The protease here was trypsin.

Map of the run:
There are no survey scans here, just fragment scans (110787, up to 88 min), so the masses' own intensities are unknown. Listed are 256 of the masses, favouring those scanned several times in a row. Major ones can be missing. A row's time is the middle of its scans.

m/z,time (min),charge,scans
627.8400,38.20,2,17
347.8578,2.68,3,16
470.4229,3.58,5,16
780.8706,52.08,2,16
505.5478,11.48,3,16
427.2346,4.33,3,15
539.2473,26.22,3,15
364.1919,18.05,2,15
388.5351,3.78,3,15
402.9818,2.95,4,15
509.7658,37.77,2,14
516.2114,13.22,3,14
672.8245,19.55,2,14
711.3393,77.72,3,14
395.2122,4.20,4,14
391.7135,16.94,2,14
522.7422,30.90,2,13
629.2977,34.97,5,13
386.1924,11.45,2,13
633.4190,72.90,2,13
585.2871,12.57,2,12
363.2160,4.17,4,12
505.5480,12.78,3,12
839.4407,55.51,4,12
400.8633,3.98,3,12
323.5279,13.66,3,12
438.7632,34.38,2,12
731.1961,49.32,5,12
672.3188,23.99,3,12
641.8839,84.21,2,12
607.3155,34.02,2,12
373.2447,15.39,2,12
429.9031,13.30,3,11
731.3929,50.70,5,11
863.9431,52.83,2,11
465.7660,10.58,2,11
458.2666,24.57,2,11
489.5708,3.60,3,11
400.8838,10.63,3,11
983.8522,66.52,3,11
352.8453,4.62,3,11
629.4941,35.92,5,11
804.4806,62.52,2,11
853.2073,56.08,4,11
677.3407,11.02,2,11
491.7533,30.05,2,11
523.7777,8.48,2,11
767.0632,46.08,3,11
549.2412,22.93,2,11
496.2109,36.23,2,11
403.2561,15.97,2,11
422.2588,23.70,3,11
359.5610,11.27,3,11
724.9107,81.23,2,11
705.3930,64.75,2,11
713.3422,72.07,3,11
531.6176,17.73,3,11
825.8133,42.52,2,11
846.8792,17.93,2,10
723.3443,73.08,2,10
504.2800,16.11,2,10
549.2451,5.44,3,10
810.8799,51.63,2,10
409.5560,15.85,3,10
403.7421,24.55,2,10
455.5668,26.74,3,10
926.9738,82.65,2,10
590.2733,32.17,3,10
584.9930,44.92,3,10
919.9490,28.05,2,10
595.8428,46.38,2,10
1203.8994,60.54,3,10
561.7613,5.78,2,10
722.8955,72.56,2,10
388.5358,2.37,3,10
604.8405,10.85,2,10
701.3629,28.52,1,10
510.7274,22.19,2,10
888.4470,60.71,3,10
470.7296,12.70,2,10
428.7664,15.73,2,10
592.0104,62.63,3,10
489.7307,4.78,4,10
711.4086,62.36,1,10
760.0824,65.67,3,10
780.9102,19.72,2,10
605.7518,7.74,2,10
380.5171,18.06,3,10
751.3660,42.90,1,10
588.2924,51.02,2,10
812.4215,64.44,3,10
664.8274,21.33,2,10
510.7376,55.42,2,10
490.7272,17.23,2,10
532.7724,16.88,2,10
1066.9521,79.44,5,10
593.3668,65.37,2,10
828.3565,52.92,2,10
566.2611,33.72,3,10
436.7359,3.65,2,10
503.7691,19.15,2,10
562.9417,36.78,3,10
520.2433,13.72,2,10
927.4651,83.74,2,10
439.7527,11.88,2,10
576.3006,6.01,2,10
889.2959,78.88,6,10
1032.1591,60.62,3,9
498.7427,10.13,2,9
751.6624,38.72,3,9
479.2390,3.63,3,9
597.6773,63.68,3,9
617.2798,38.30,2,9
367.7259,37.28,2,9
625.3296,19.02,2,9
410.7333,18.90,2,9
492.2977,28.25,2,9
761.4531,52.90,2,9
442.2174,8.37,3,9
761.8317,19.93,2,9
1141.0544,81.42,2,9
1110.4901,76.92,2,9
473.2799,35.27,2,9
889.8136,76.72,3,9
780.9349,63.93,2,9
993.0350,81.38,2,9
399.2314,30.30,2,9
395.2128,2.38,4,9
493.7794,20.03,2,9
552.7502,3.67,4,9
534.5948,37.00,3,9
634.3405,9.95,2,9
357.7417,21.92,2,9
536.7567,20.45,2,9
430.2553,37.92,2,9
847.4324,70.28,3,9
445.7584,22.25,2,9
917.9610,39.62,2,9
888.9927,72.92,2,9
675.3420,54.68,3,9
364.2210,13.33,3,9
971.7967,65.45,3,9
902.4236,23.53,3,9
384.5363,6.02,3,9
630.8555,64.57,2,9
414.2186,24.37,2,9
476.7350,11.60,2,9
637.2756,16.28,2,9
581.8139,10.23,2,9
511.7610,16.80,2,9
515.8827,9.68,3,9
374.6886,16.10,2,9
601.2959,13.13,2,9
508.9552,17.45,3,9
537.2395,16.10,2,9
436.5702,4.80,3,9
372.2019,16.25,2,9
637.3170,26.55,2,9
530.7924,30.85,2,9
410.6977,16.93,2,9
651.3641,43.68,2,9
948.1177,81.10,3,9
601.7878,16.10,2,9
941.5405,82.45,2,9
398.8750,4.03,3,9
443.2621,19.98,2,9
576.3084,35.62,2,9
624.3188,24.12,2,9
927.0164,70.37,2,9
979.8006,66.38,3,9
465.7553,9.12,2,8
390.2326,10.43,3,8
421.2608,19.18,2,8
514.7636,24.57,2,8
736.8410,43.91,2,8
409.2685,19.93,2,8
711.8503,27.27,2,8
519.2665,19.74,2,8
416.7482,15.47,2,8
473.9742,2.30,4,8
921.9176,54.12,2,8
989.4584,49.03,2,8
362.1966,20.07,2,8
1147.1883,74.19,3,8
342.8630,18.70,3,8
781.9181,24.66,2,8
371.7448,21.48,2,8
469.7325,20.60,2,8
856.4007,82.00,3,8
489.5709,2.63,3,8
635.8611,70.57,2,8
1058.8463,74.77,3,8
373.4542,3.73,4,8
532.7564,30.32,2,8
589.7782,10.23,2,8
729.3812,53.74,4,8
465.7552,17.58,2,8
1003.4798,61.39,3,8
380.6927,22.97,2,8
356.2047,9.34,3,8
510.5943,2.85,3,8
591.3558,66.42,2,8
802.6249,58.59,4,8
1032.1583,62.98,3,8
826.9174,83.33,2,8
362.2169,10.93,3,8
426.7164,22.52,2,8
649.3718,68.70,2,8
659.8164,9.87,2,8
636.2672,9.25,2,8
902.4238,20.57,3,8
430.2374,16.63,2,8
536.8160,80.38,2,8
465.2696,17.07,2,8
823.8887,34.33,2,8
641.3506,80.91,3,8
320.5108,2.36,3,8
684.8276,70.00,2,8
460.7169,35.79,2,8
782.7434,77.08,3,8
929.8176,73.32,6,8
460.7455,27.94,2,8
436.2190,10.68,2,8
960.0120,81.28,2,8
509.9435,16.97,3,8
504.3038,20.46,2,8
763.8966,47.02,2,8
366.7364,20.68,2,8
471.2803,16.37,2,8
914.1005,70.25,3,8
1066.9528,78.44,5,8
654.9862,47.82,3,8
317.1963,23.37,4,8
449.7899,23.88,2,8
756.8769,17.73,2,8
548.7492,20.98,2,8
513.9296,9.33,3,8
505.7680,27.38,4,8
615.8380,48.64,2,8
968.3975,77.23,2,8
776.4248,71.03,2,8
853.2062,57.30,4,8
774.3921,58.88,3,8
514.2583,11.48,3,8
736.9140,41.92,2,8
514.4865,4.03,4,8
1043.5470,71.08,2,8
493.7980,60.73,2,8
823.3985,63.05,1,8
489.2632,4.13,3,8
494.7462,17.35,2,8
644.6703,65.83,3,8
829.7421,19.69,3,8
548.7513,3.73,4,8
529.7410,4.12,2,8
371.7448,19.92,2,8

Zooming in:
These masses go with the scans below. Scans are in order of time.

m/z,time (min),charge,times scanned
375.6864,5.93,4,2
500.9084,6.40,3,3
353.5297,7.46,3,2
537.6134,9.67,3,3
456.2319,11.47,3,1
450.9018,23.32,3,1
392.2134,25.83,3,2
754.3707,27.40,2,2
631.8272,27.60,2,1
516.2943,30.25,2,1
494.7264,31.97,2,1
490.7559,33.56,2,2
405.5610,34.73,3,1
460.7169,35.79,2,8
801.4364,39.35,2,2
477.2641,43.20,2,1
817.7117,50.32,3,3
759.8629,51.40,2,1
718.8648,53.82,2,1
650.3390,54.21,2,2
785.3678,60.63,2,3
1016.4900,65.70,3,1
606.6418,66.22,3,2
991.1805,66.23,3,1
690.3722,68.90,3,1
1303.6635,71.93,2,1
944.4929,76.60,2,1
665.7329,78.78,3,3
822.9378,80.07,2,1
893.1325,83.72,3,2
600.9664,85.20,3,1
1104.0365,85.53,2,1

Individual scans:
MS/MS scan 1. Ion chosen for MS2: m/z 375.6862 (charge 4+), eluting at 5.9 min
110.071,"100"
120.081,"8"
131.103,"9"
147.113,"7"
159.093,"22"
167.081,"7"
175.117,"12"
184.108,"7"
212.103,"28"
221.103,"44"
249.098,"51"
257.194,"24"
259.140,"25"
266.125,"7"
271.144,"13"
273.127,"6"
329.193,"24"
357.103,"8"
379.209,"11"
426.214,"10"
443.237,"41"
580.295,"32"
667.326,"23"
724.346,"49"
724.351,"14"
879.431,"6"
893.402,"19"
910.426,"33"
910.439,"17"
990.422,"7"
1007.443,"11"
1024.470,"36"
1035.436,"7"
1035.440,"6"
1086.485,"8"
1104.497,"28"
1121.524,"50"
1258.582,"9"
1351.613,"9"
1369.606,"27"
Interpreted peaks:
175.117	y1 +R
329.193	y3 +GP
443.237	y4 +N
580.295	y5 +H
667.326	y6 +S
724.346	y7 +G
910.426	y8 +W
1024.470	y9 +N
1121.524	y10 +P
1258.582	y11 +H
379.209	b3 +LQH
426.214	y4-17
893.402	y8-17
1007.443	y9-17
1104.497	y10-17
1369.606	y12-17
184.108	internal-PN-28
212.103	internal-PN
266.125	internal-QH
110.071	immonium H
159.093	immonium W
Best candidate: LQHPNWGSHNGPR
Probability: 99%

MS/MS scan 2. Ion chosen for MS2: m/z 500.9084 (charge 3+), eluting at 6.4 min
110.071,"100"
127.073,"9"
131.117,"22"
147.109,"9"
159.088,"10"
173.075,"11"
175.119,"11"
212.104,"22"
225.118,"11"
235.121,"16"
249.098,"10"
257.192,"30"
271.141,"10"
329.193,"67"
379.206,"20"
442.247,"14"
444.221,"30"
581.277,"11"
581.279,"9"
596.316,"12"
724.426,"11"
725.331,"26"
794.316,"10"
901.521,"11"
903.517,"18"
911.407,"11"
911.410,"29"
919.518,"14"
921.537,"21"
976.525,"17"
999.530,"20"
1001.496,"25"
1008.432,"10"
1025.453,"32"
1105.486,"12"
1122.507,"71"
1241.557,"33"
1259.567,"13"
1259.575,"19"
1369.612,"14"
Compared with scan 1, the neutral mass is about 0.99 Da heavier. Shared peaks include scan 1's b3, y1 and y3. Shifted by that mass: that scan's y4 to 444.221, y5 to 581.279, y7 to 725.331, y8 to 911.410, y9 to 1025.453.
Interpreted peaks:
175.119	y1 +R
329.193	y3 +GP
444.221	y4 +N[+0.9840]
581.279	y5 +H
725.331	y7 +GS
911.410	y8 +W
1025.453	y9 +N
1122.507	y10 +P
1259.567	y11 +H
379.206	b3 +LQH
1008.432	y9-17
1105.486	y10-17
1241.557	y11-18
1369.612	y12-18
212.104	internal-PN
235.121	internal-HP
110.071	immonium H
Best candidate: LQHPNWGSHN[+0.9840]GPR
Probability: 99%

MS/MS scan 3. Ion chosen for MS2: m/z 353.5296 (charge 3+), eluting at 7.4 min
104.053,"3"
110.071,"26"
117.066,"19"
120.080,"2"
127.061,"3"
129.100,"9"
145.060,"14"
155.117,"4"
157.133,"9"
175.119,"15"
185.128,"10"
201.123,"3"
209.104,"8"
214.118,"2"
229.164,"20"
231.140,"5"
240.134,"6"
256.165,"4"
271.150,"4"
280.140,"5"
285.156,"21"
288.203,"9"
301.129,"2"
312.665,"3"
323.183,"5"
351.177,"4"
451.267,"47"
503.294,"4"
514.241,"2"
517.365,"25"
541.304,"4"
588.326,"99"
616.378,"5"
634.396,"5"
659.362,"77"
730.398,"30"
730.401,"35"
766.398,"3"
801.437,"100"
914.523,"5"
Interpreted peaks:
175.119	y1 +R
288.203	y2 +I
451.267	y3 +Y
588.326	y4 +H
659.362	y5 +A
730.398	y6 +A
801.437	y7 +A
914.523	y8 +I
145.060	b2 +GS
240.134	b3-18
117.066	a2
157.133	internal-IA-28
185.128	internal-IA
201.123	internal-SI
209.104	internal-AH
214.118	internal-AAA
256.165	internal-IAA
280.140	internal-AAH
301.129	internal-HY
351.177	internal-AAAH
110.071	immonium H
Best candidate: GSIAAAHYIR
Probability: 99%

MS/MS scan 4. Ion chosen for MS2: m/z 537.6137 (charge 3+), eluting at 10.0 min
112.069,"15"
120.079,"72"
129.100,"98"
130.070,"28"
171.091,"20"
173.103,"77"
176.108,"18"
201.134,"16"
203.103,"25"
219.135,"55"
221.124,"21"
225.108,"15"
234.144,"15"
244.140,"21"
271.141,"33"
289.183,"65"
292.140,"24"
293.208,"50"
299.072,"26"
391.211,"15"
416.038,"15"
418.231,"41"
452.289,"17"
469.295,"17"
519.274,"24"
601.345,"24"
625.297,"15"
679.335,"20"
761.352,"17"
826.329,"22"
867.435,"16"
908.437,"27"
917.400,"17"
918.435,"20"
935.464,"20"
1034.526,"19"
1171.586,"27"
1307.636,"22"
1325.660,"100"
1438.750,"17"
Interpreted peaks:
234.144	y2 +SK
418.231	y4 +PS
679.335	y7 +GGF
935.464	y9 +QQ
1034.526	y10 +V
1171.586	y11 +H
1325.660	y13 +PG
1438.750	y14 +I
918.435	y9-17
1307.636	y13-18
292.140	internal-PGH
391.211	internal-PGHV
120.079	immonium F
Best candidate: TAIPGHVQQGGFPSSK
Probability: 99%

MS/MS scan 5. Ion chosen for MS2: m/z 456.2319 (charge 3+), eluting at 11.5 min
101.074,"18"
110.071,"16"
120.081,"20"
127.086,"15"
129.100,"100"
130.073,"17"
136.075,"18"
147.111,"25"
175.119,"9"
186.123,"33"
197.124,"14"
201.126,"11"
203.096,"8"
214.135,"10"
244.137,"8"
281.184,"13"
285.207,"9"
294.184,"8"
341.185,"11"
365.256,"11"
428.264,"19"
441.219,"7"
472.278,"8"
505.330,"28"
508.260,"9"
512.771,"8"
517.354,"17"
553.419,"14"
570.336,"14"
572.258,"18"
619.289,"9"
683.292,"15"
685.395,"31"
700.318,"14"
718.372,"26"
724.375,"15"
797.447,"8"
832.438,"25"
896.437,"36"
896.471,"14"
Interpreted peaks:
147.111	y1 +K
294.184	y2 +F
441.219	y3 +M[+15.9949]
572.258	y4 +M
700.318	y5 +Q
896.437	y7 +PV
512.771	y8^2 +K
508.260	y4-64
683.292	y5-17
832.438	y7-64
186.123	a2
120.081	immonium F
Best candidate: NVEKPVQMM[+15.9949]FK
Probability: 95%

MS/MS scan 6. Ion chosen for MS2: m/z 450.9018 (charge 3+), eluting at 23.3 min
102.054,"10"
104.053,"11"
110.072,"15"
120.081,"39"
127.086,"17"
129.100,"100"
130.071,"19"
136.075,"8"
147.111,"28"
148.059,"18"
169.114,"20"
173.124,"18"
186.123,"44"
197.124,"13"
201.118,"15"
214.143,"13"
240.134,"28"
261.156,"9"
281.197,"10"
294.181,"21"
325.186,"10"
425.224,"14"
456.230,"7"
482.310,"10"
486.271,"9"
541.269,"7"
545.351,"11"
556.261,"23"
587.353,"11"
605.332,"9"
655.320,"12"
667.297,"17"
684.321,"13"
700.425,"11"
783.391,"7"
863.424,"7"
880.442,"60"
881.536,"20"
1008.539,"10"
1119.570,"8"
Against scan 5, the neutral mass is about 15.99 Da lighter. Shared peaks include that scan's y1 and y2. Moved by the same mass: scan 5's y3 to 425.224, y4 to 556.261, y5 to 684.321, y7 to 880.442.
Interpreted peaks:
147.111	y1 +K
294.181	y2 +F
425.224	y3 +M
556.261	y4 +M
684.321	y5 +Q
783.391	y6 +V
880.442	y7 +P
1008.539	y8 +K
667.297	y5-17
863.424	y7-17
1119.570	y9-18
325.186	b6-18^2
186.123	a2
456.230	internal-PVQM
102.054	immonium E
104.053	immonium M
120.081	immonium F
Best candidate: NVEKPVQMMFK
Probability: 99%

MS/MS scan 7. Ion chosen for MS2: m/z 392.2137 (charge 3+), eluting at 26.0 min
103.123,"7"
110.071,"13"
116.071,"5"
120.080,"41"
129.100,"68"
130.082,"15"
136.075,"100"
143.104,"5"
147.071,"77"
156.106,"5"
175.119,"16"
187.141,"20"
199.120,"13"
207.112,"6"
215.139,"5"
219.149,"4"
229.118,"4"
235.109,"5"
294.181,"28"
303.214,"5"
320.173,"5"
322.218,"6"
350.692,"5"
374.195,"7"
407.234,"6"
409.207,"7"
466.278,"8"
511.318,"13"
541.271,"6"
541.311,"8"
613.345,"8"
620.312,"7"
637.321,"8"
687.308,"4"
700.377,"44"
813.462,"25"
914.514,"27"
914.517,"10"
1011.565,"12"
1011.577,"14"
Interpreted peaks:
175.119	y1 +R
303.214	y2 +K
466.278	y3 +Y
613.345	y4 +F
700.377	y5 +S
350.692	y5^2
813.462	y6 +L
407.234	y6^2
914.514	y7 +T
1011.565	y8 +P
207.112	internal-SF-28
215.139	internal-TL
235.109	internal-SF
120.080	immonium F
136.075	immonium Y
Best candidate: YPTLSFYKR
Probability: 99%

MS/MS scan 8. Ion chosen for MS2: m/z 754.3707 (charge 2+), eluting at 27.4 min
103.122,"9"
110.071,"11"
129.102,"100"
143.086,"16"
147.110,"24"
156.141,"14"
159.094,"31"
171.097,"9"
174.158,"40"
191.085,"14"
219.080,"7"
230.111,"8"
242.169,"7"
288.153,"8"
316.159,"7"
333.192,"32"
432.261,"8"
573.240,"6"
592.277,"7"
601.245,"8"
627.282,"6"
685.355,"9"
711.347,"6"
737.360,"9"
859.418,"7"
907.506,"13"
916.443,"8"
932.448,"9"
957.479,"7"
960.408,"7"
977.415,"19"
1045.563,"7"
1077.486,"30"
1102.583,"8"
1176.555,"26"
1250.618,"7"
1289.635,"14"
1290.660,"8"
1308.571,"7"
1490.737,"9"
Interpreted peaks:
147.110	y1 +K
333.192	y2 +W
432.261	y3 +V
907.506	y7
219.080	b2 +SM
601.245	b6
977.415	b9 +FTQ
129.102	y1-18
191.085	a2
110.071	immonium H
159.094	immonium W
Best candidate: SMSTGHFTQVVWK
Probability: 99%

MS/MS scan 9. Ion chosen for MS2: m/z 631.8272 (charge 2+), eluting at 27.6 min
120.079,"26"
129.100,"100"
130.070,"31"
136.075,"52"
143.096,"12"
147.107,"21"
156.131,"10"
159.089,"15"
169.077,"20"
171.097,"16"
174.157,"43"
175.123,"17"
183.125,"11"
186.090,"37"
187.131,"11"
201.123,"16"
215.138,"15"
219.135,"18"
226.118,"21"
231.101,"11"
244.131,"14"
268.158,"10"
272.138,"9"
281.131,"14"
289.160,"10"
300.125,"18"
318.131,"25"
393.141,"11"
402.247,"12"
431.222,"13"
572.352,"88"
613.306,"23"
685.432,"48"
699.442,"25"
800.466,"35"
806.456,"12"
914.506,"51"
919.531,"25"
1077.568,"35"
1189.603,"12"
Interpreted peaks:
289.160	y2 +NR
402.247	y3 +I
572.352	y5 +GL
685.432	y6 +I
800.466	y7 +D
914.506	y8 +N
1077.568	y9 +Y
186.090	b2 +AN
272.138	y2-17
393.141	internal-YND
136.075	immonium Y
Best candidate: ANYNDIGLINR
Probability: 99%

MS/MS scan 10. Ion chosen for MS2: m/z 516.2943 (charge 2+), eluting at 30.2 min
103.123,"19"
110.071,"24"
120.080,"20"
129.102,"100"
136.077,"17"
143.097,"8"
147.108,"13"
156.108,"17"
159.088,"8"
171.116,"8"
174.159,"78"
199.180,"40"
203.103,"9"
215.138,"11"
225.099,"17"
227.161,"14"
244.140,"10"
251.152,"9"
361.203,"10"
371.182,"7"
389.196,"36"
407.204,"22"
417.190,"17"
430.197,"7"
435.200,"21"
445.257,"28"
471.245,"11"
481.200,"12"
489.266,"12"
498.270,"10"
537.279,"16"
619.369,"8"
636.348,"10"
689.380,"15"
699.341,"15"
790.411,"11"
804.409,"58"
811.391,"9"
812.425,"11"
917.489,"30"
Interpreted peaks:
489.266	y4
689.380	y6 +SI
804.409	y7 +D
917.489	y8 +L
129.102	y1-18
199.180	a2
Best candidate: ILDSINLDK selected as M+1
Probability: 95%

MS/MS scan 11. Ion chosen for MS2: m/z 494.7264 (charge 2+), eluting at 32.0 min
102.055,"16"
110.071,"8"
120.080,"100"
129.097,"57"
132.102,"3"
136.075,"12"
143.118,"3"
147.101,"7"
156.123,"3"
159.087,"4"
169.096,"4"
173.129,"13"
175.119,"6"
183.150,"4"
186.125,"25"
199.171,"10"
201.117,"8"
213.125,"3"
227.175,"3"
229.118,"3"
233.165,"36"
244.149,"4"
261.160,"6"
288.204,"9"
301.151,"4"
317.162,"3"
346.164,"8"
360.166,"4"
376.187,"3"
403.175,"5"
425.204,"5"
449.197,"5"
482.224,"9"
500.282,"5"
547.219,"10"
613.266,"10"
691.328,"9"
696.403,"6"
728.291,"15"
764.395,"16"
Interpreted peaks:
425.204	y3 +KDY
482.224	y4 +G
613.266	y5 +M
728.291	y6 +D
261.160	b2 +FL
376.187	b3 +D
233.165	a2
186.125	internal-GK
229.118	internal-LD
301.151	internal-GKD
317.162	internal-MGK
120.080	immonium F
136.075	immonium Y
Best candidate: FLDMGKDY
Probability: 70%
Runners-up: anything else, probability 30%

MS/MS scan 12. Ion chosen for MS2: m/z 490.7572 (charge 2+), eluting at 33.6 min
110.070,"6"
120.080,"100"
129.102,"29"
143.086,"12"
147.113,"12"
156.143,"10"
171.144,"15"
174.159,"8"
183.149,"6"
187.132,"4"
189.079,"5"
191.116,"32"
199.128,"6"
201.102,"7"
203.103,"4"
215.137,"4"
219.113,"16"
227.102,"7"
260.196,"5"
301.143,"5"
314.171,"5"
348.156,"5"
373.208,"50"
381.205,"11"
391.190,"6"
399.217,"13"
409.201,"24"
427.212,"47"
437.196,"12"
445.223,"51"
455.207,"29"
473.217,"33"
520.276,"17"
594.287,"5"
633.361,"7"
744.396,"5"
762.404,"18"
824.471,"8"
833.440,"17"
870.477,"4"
Interpreted peaks:
147.113	y1 +K
373.208	y3 +PE
520.276	y4 +F
633.361	y5 +I
762.404	y6 +E
833.440	y7 +A
219.113	b2 +FA
348.156	b3 +E
129.102	y1-18
744.396	y6-18
201.102	b2-18
191.116	a2
227.102	internal-PE
314.171	internal-AEI
120.080	immonium F
Best candidate: FAEIFPEK
Probability: 99%

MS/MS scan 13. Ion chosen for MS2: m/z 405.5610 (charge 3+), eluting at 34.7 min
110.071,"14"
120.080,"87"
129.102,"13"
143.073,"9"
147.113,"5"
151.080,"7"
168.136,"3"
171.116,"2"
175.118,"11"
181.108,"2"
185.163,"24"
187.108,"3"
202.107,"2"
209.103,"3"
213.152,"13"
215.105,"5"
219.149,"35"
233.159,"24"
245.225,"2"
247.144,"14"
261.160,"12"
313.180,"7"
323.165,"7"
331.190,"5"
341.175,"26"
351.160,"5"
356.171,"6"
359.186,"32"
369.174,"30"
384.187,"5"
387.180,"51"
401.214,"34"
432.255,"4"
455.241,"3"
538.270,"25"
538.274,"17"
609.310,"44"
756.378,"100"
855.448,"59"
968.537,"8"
Interpreted peaks:
175.118	y1 +R
401.214	y3 +PE
538.274	y4 +H
609.310	y5 +A
756.378	y6 +F
855.448	y7 +V
968.537	y8 +I
247.144	b2 +VF
384.187	y3-17
219.149	a2
181.108	internal-AH-28
209.103	internal-AH
261.160	internal-FI
356.171	internal-FAH
455.241	internal-VFAH
110.071	immonium H
120.080	immonium F
Best candidate: VFIVFAHPER
Probability: 99%

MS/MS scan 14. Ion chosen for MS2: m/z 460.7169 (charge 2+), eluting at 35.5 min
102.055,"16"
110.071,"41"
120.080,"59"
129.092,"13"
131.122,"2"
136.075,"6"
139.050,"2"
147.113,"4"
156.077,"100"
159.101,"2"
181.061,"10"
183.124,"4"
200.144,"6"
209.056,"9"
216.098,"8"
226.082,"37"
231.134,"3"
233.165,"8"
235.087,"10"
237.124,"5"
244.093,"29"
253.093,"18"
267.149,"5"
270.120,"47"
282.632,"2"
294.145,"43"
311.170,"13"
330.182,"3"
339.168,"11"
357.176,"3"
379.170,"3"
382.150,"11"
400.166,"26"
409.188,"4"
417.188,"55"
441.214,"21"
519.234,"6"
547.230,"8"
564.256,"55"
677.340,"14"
Interpreted peaks:
156.077	y1 +H
270.120	y2 +N
417.188	y3 +F
564.256	y4 +F
282.632	y4^2
677.340	y5 +L
244.093	b2 +EN
357.176	b3 +L
253.093	y2-17
400.166	y3-17
547.230	y4-17
226.082	b2-18
102.055	a1
216.098	a2
409.188	internal-FFN
110.071	immonium H
120.080	immonium F
Best candidate: ENLFFNH
Probability: 98%

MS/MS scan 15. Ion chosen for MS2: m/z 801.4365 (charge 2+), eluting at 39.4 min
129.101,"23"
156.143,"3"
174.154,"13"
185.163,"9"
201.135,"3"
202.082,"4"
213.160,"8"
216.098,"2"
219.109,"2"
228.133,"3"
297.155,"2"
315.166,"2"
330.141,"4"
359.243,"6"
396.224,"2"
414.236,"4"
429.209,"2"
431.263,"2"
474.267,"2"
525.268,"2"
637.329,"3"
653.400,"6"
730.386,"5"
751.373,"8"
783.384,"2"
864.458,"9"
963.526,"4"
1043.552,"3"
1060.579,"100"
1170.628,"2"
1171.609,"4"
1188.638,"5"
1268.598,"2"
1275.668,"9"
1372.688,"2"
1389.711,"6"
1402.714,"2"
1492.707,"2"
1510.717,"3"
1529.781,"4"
Interpreted peaks:
359.243	y3 +ALR
474.267	y4 +D
637.329	y5 +Y
751.373	y6 +N
864.458	y7 +L
963.526	y8 +V
1060.579	y9 +P
1188.638	y10 +Q
1275.668	y11 +S
1389.711	y12 +N
213.160	b2 +VL
414.236	b4 +NS
1043.552	y9-17
1170.628	y10-18
1171.609	y10-17
1372.688	y12-17
396.224	b4-18
525.268	b5-17
185.163	a2
202.082	internal-NS
216.098	internal-SQ
228.133	internal-LN
297.155	internal-LNS-18
315.166	internal-LNS
330.141	internal-NSQ
Best candidate: VLNSQPVLNYDALR
Probability: 99%

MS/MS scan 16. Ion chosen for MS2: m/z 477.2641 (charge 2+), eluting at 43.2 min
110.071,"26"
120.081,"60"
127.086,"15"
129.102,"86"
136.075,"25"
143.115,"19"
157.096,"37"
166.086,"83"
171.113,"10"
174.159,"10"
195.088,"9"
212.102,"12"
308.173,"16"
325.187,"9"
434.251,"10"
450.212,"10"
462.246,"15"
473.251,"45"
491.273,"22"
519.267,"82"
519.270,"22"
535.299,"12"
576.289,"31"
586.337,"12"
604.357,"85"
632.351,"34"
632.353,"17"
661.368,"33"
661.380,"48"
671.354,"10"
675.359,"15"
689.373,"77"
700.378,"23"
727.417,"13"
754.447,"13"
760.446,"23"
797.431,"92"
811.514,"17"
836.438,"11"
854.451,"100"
Interpreted peaks:
166.086	y1 +F
473.251	y4 +HGI
586.337	y5 +L
700.378	y6 +N
797.431	y7 +P
854.451	y8 +G
157.096	b2 +VG
675.359	b7
129.102	a2
171.113	internal-GI
195.088	internal-HG
212.102	internal-PN
308.173	internal-LHG
325.187	internal-PNL
462.246	internal-PNLH
519.267	internal-PNLHG
632.353	internal-PNLHGI
110.071	immonium H
120.081	immonium F
Best candidate: VGPNLHGIF
Probability: 99%

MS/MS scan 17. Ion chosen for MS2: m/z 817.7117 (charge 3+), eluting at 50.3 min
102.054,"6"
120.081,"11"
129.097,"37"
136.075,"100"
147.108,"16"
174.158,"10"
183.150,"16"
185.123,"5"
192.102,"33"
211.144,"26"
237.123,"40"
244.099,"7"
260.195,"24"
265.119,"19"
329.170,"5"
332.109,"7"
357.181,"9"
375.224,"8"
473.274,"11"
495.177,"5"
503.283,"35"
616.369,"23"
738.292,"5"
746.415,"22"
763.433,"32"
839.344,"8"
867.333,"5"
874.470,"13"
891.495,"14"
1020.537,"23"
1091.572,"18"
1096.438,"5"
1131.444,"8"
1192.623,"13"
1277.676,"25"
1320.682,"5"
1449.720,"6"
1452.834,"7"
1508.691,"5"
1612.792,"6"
Interpreted peaks:
260.195	y2 +IK
375.224	y3 +D
503.283	y5 +GA
616.369	y6 +L
763.433	y7 +F
891.495	y8 +Q
1020.537	y9 +E
1091.572	y10 +A
1192.623	y11 +T
1320.682	y12 +Q
1449.720	y13 +E
1612.792	y14 +Y
265.119	b2 +YT
495.177	b4 +DD
839.344	b7 +ESK
1131.444	b9 +YE
746.415	y7-17
874.470	y8-17
237.123	a2
332.109	internal-TDD
102.054	immonium E
120.081	immonium F
136.075	immonium Y
Best candidate: YTDDESKYEQTAEQFLGADIK
Probability: 99%

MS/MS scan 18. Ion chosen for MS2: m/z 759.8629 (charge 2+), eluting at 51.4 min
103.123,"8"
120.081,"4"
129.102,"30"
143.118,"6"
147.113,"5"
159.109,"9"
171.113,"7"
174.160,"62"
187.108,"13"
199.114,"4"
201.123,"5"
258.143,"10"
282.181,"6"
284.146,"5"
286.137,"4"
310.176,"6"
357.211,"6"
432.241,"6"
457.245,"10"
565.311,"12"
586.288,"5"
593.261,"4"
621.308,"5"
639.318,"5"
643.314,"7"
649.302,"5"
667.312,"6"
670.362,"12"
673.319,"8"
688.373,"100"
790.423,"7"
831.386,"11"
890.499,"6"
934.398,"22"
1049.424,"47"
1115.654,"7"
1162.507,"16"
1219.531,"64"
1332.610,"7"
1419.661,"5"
Interpreted peaks:
147.113	y1 +K
310.176	y2 +Y
457.245	y3 +F
586.288	y4 +E
673.319	y5 +S
831.386	y7 +AS
934.398	y8 +C
1049.424	y9 +D
1162.507	y10 +L
1219.531	y11 +G
1332.610	y12 +I
187.108	b2 +VS
357.211	b4 +IG
129.102	y1-18
282.181	b3-18
143.118	internal-IG-28
171.113	internal-IG
201.123	internal-SI
258.143	internal-SIG
120.081	immonium F
Best candidate: VSIGLDCASSEFYK
Probability: 99%

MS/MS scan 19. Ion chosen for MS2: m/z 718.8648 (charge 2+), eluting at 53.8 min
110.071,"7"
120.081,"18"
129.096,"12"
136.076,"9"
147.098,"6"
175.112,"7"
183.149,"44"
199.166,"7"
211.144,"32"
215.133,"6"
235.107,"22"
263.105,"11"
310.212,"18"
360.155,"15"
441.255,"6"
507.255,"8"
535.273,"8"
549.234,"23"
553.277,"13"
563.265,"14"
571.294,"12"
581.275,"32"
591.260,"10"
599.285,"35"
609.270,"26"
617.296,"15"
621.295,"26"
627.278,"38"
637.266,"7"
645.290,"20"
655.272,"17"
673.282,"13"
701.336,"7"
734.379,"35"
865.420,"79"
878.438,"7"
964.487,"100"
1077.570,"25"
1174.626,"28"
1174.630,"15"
Interpreted peaks:
507.255	y5
621.295	y6 +N
734.379	y7 +L
865.420	y8 +M
964.487	y9 +V
1077.570	y10 +I
1174.626	y11 +P
263.105	b2 +DF
360.155	b3 +P
235.107	a2
183.149	internal-PI-28
211.144	internal-PI
310.212	internal-PIV
441.255	internal-PIVM
120.081	immonium F
Best candidate: DFPIVMLNSTGSR
Probability: 99%

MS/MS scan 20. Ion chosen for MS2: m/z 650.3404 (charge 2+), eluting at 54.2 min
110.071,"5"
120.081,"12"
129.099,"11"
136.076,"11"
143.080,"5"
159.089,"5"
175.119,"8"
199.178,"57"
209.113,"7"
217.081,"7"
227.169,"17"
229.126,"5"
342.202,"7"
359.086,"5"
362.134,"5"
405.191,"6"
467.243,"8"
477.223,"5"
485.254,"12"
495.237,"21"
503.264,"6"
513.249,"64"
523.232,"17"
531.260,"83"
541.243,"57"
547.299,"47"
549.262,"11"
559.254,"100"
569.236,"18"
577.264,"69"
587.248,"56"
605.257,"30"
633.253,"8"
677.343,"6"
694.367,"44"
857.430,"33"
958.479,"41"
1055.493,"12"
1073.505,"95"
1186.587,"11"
Interpreted peaks:
175.119	y1 +R
547.299	y4 +PQF
694.367	y5 +F
857.430	y6 +Y
958.479	y7 +T
1073.505	y8 +D
1186.587	y9 +L
342.202	b3 +LLD
677.343	y5-17
1055.493	y8-18
199.178	a2
120.081	immonium F
136.076	immonium Y
Best candidate: LLDTYFPQFR
Probability: 99%

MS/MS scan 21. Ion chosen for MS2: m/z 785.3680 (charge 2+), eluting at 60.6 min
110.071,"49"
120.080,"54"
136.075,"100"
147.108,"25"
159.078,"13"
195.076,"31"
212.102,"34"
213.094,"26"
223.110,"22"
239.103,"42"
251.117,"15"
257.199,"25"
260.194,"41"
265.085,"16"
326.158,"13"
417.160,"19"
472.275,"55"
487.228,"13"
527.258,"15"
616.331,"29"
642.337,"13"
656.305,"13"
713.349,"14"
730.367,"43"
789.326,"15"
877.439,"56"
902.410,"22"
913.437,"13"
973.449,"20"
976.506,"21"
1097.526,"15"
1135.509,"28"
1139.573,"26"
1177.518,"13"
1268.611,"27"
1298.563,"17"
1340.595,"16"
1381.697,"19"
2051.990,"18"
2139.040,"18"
Interpreted peaks:
239.103	y2 +YG
159.078	b2 +SA
417.160	b4 +EE
789.326	b8
902.410	b9 +I
973.449	b10 +A
136.075	immonium Y
Best candidate: SAEEVASDIAALSSYG
Probability: 90%

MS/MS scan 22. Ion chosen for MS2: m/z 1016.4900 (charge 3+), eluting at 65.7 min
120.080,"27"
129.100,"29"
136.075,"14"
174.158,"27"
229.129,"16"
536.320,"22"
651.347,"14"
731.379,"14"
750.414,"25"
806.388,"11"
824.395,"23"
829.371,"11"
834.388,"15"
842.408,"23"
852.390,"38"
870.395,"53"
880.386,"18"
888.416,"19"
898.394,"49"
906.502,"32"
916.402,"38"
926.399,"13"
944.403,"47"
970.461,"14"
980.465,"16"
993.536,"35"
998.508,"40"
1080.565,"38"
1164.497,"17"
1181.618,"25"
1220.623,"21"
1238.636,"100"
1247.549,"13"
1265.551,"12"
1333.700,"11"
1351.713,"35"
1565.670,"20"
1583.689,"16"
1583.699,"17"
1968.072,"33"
Interpreted peaks:
536.320	y4
651.347	y5 +D
750.414	y6 +V
906.502	y8 +GV
993.536	y9 +S
1080.565	y10 +S
1181.618	y11 +T
1238.636	y12 +G
1351.713	y13 +L
1164.497	b10
1265.551	b11 +T
1583.689	b15
1220.623	y12-18
1333.700	y13-18
1565.670	b15-18
120.080	immonium F
136.075	immonium Y
Best candidate: TDEYLHGGYQTFGGGLLGTSSGVVDLTFR
Probability: 90%

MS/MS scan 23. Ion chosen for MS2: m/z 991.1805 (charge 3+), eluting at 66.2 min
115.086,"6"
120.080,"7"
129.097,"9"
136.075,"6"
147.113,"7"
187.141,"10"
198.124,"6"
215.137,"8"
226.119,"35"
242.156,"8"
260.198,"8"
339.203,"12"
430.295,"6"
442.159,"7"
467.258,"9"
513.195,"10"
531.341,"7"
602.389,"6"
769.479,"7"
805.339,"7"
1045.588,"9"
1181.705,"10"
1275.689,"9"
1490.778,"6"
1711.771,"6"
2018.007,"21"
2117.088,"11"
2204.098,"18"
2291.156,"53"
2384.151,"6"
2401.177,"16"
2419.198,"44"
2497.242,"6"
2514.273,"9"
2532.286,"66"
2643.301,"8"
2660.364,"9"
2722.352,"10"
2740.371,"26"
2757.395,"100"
Interpreted peaks: -
Best candidate: unknown

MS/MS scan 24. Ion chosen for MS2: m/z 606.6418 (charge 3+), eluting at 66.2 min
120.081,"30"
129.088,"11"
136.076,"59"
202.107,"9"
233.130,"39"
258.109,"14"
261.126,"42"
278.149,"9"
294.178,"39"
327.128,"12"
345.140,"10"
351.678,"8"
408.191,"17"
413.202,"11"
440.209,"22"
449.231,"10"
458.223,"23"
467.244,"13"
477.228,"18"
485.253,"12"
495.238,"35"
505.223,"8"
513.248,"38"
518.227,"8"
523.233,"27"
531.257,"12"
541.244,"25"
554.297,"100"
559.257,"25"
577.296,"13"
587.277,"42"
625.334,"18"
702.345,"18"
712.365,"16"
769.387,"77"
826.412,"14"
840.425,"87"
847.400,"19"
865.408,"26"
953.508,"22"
Interpreted peaks:
294.178	y2 +FK
554.297	y4 +PY
625.334	y5 +A
712.365	y6 +S
769.387	y7 +G
840.425	y8 +A
953.508	y9 +L
258.109	b2 +QE
345.140	b3 +S
458.223	b4 +L
702.345	b6 +FP
865.408	b7 +Y
327.128	b3-18
440.209	b4-18
587.277	b5-18
847.400	b7-18
408.191	internal-FPY
120.081	immonium F
136.076	immonium Y
Best candidate: QESLFPYLAGSAPYFK
Probability: 99%

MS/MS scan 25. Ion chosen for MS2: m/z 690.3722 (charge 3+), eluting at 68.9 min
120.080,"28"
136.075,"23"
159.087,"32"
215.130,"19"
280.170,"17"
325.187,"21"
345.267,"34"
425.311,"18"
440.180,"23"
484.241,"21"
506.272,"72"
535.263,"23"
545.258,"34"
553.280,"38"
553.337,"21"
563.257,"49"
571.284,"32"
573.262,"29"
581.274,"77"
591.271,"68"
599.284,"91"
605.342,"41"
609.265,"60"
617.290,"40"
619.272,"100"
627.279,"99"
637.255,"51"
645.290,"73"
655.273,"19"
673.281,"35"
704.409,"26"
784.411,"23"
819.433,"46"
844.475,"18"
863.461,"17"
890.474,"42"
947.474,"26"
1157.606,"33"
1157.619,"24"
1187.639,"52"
Interpreted peaks:
506.272	y4
605.342	y5 +V
704.409	y6 +V
819.433	y7 +D
890.474	y8 +A
1187.639	y11 +PSL
863.461	b9-18
325.187	internal-PIN
484.241	internal-PSLAD
120.080	immonium F
Best candidate: SATPINPSIPSLADVVPSFR selected as M+1
Probability: 90%

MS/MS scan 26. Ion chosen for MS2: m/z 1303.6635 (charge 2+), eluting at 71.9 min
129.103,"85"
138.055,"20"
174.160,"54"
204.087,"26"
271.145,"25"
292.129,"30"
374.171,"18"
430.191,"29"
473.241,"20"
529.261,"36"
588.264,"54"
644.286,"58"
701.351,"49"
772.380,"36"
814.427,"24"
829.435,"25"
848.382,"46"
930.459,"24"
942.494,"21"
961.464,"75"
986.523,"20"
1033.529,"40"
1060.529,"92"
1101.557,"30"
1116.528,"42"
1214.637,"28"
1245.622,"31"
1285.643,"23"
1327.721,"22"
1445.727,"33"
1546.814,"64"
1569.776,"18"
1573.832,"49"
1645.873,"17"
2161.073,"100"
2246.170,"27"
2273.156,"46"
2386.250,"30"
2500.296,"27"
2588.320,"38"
Interpreted peaks:
1033.529	y9
1546.814	y15
1645.873	y16 +V
430.191	b4
529.261	b5 +V
644.286	b6 +D
848.382	b8 +GF
961.464	b9 +L
1060.529	b10 +V
1245.622	b13 +GGA
1445.727	b15 +SL
1573.832	b16 +K
2161.073	b21
814.427	y16-18^2
374.171	internal-PEF
473.241	internal-PEFV
588.264	internal-PEFVD
701.351	internal-PEFVDI
Best candidate: DKADVDGFLVGGASLKPEFVDIINS
Probability: 90%

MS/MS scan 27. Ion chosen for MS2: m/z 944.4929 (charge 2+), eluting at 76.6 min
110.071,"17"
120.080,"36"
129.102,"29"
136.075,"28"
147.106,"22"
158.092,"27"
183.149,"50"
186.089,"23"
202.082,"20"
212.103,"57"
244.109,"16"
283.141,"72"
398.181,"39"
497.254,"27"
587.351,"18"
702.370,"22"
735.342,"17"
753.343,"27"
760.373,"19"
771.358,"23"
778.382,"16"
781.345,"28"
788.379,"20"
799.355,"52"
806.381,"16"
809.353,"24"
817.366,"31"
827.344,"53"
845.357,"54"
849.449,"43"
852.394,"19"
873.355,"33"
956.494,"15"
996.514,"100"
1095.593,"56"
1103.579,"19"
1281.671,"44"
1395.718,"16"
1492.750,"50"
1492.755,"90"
Interpreted peaks:
587.351	y5
702.370	y6 +D
849.449	y7 +F
996.514	y8 +F
1095.593	y9 +V
1281.671	y10 +W
1395.718	y11 +N
1492.755	y12 +P
186.089	b2 +NA
283.141	b3 +P
129.102	y1-18
158.092	a2
212.103	internal-PN
398.181	internal-PNW
497.254	internal-PNWV
120.080	immonium F
Best candidate: NAPLPNWVFFDVNNLK
Probability: 99%

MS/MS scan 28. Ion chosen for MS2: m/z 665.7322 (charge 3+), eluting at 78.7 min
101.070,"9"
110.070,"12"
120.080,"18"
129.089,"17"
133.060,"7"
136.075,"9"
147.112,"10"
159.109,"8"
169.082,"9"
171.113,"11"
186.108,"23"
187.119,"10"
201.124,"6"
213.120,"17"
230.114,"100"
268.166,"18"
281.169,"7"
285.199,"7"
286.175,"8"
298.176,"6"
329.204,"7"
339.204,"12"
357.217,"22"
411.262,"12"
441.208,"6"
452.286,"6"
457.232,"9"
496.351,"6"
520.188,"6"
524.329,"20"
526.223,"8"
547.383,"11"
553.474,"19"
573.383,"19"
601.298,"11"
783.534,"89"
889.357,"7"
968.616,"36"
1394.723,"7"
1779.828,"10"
Interpreted peaks:
147.112	y1 +K
783.534	y7
968.616	y9 +GQ
286.175	b3 +VSV
357.217	b4 +A
268.166	b3-18
339.204	b4-18
298.176	internal-PLS
411.262	internal-PLSL
101.070	immonium Q
Best candidate: VSVAVLGSSGGIGQPLSLLLK
Probability: 90%

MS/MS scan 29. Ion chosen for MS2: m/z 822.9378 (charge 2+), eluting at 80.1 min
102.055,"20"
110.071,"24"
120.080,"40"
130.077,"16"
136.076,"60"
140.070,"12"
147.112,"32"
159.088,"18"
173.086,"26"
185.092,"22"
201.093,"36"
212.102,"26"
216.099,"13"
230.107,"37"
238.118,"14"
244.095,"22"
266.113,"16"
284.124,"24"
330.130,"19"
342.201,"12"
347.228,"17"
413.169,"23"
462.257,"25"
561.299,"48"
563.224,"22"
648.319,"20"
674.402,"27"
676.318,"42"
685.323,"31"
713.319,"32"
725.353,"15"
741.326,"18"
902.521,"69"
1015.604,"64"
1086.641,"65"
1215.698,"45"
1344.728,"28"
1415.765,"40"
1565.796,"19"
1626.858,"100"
Interpreted peaks:
147.112	y1 +K
347.228	y3 +SI
462.257	y4 +D
902.521	y8
1015.604	y9 +L
1086.641	y10 +A
1344.728	y12 +EE
1415.765	y13 +A
212.102	b2-18
284.124	b3-17
413.169	b4-17
725.353	b7-18
330.130	internal-AEE
342.201	internal-LDL
102.055	immonium E
Best candidate: QTAEEALDLIVDSIK
Probability: 99%

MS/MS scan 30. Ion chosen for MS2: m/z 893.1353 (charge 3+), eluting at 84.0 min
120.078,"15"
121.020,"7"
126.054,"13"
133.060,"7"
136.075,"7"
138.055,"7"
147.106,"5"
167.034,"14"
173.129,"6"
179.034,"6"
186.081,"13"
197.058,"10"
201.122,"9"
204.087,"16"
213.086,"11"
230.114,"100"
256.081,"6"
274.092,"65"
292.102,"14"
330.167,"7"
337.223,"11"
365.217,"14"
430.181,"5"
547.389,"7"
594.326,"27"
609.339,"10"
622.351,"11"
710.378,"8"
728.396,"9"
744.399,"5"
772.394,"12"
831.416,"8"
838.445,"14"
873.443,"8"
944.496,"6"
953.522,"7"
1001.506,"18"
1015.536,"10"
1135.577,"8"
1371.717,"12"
Interpreted peaks:
953.522	y9
594.326	y11^2 +SF
1371.717	y13 +PS
831.416	b7
944.496	b8 +I
1015.536	b9 +A
120.078	immonium F
Best candidate: FHFASIQIAAAFPSSFPDVLGLPDK selected as M+2
Probability: 60%
Runners-up: anything else, probability 40%

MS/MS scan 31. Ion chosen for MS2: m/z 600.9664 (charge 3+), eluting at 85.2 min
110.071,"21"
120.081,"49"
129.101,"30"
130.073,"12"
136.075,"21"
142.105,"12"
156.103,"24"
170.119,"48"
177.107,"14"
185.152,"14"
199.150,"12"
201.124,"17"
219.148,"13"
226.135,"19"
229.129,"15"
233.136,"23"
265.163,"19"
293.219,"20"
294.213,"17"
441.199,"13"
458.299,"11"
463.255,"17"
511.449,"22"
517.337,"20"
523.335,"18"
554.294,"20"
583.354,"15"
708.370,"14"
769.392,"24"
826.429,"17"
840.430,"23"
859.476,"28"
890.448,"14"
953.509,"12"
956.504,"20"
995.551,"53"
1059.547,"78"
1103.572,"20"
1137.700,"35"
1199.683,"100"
Against scan 24, the neutral mass is about 17.03 Da lighter. Recurring here: that scan's y4, y7, y8 and y9. Moved by the same mass: that scan's b4 to 441.199.
Interpreted peaks:
229.129	y3^2 +YFK
554.294	y4 +P
769.392	y7 +GSA
840.430	y8 +A
953.509	y9 +L
441.199	b4
120.081	immonium F
136.075	immonium Y
Best candidate: [-17.0265]-QESLFPYLAGSAPYFK
Probability: 90%

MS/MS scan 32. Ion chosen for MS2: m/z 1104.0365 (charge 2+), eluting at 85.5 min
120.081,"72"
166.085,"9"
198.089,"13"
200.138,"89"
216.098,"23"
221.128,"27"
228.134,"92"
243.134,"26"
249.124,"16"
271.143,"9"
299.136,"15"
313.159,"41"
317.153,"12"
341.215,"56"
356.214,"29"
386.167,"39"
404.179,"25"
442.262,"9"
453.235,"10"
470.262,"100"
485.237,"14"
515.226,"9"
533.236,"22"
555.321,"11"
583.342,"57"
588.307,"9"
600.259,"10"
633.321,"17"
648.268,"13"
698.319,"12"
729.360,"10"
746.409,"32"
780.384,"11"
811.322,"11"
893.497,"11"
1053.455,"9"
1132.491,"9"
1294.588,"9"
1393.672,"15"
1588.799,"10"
Interpreted peaks:
166.085	y1 +F
313.159	y2 +F
228.134	b2 +NI
341.215	b3 +I
470.262	b4 +E
583.342	b5 +L
746.409	b6 +Y
698.319	y6-18
453.235	b4-17
200.138	a2
198.089	internal-TN-18
216.098	internal-TN
221.128	internal-TF-28
243.134	internal-IE
249.124	internal-TF
404.179	internal-STNT
120.081	immonium F
Best candidate: NIIELYFDNGNVVSTNTFF
Probability: 90%

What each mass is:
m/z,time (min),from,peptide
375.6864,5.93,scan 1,LQHPNWGSHNGPR
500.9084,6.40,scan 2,LQHPNWGSHN[+0.9840]GPR
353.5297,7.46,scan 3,GSIAAAHYIR
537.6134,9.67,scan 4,TAIPGHVQQGGFPSSK
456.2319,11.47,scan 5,NVEKPVQMM[+15.9949]FK
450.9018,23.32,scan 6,NVEKPVQMMFK
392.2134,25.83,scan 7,YPTLSFYKR
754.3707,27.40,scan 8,SMSTGHFTQVVWK
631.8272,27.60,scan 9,ANYNDIGLINR
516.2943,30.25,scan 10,ILDSINLDK selected as M+1
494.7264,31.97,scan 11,FLDMGKDY (uncertain)
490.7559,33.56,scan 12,FAEIFPEK
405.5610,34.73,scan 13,VFIVFAHPER
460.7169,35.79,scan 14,ENLFFNH
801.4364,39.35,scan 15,VLNSQPVLNYDALR
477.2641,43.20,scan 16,VGPNLHGIF
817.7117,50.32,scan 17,YTDDESKYEQTAEQFLGADIK
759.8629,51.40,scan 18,VSIGLDCASSEFYK
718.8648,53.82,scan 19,DFPIVMLNSTGSR
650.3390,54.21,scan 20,LLDTYFPQFR
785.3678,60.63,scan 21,SAEEVASDIAALSSYG
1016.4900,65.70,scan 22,TDEYLHGGYQTFGGGLLGTSSGVVDLTFR
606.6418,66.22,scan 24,QESLFPYLAGSAPYFK
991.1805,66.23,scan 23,no label
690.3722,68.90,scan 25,SATPINPSIPSLADVVPSFR selected as M+1
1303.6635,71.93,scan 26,DKADVDGFLVGGASLKPEFVDIINS
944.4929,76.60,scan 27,NAPLPNWVFFDVNNLK
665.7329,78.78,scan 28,VSVAVLGSSGGIGQPLSLLLK
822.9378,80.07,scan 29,QTAEEALDLIVDSIK
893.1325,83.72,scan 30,FHFASIQIAAAFPSSFPDVLGLPDK selected as M+2 (uncertain)
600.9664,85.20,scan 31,[-17.0265]-QESLFPYLAGSAPYFK
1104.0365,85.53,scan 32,NIIELYFDNGNVVSTNTFF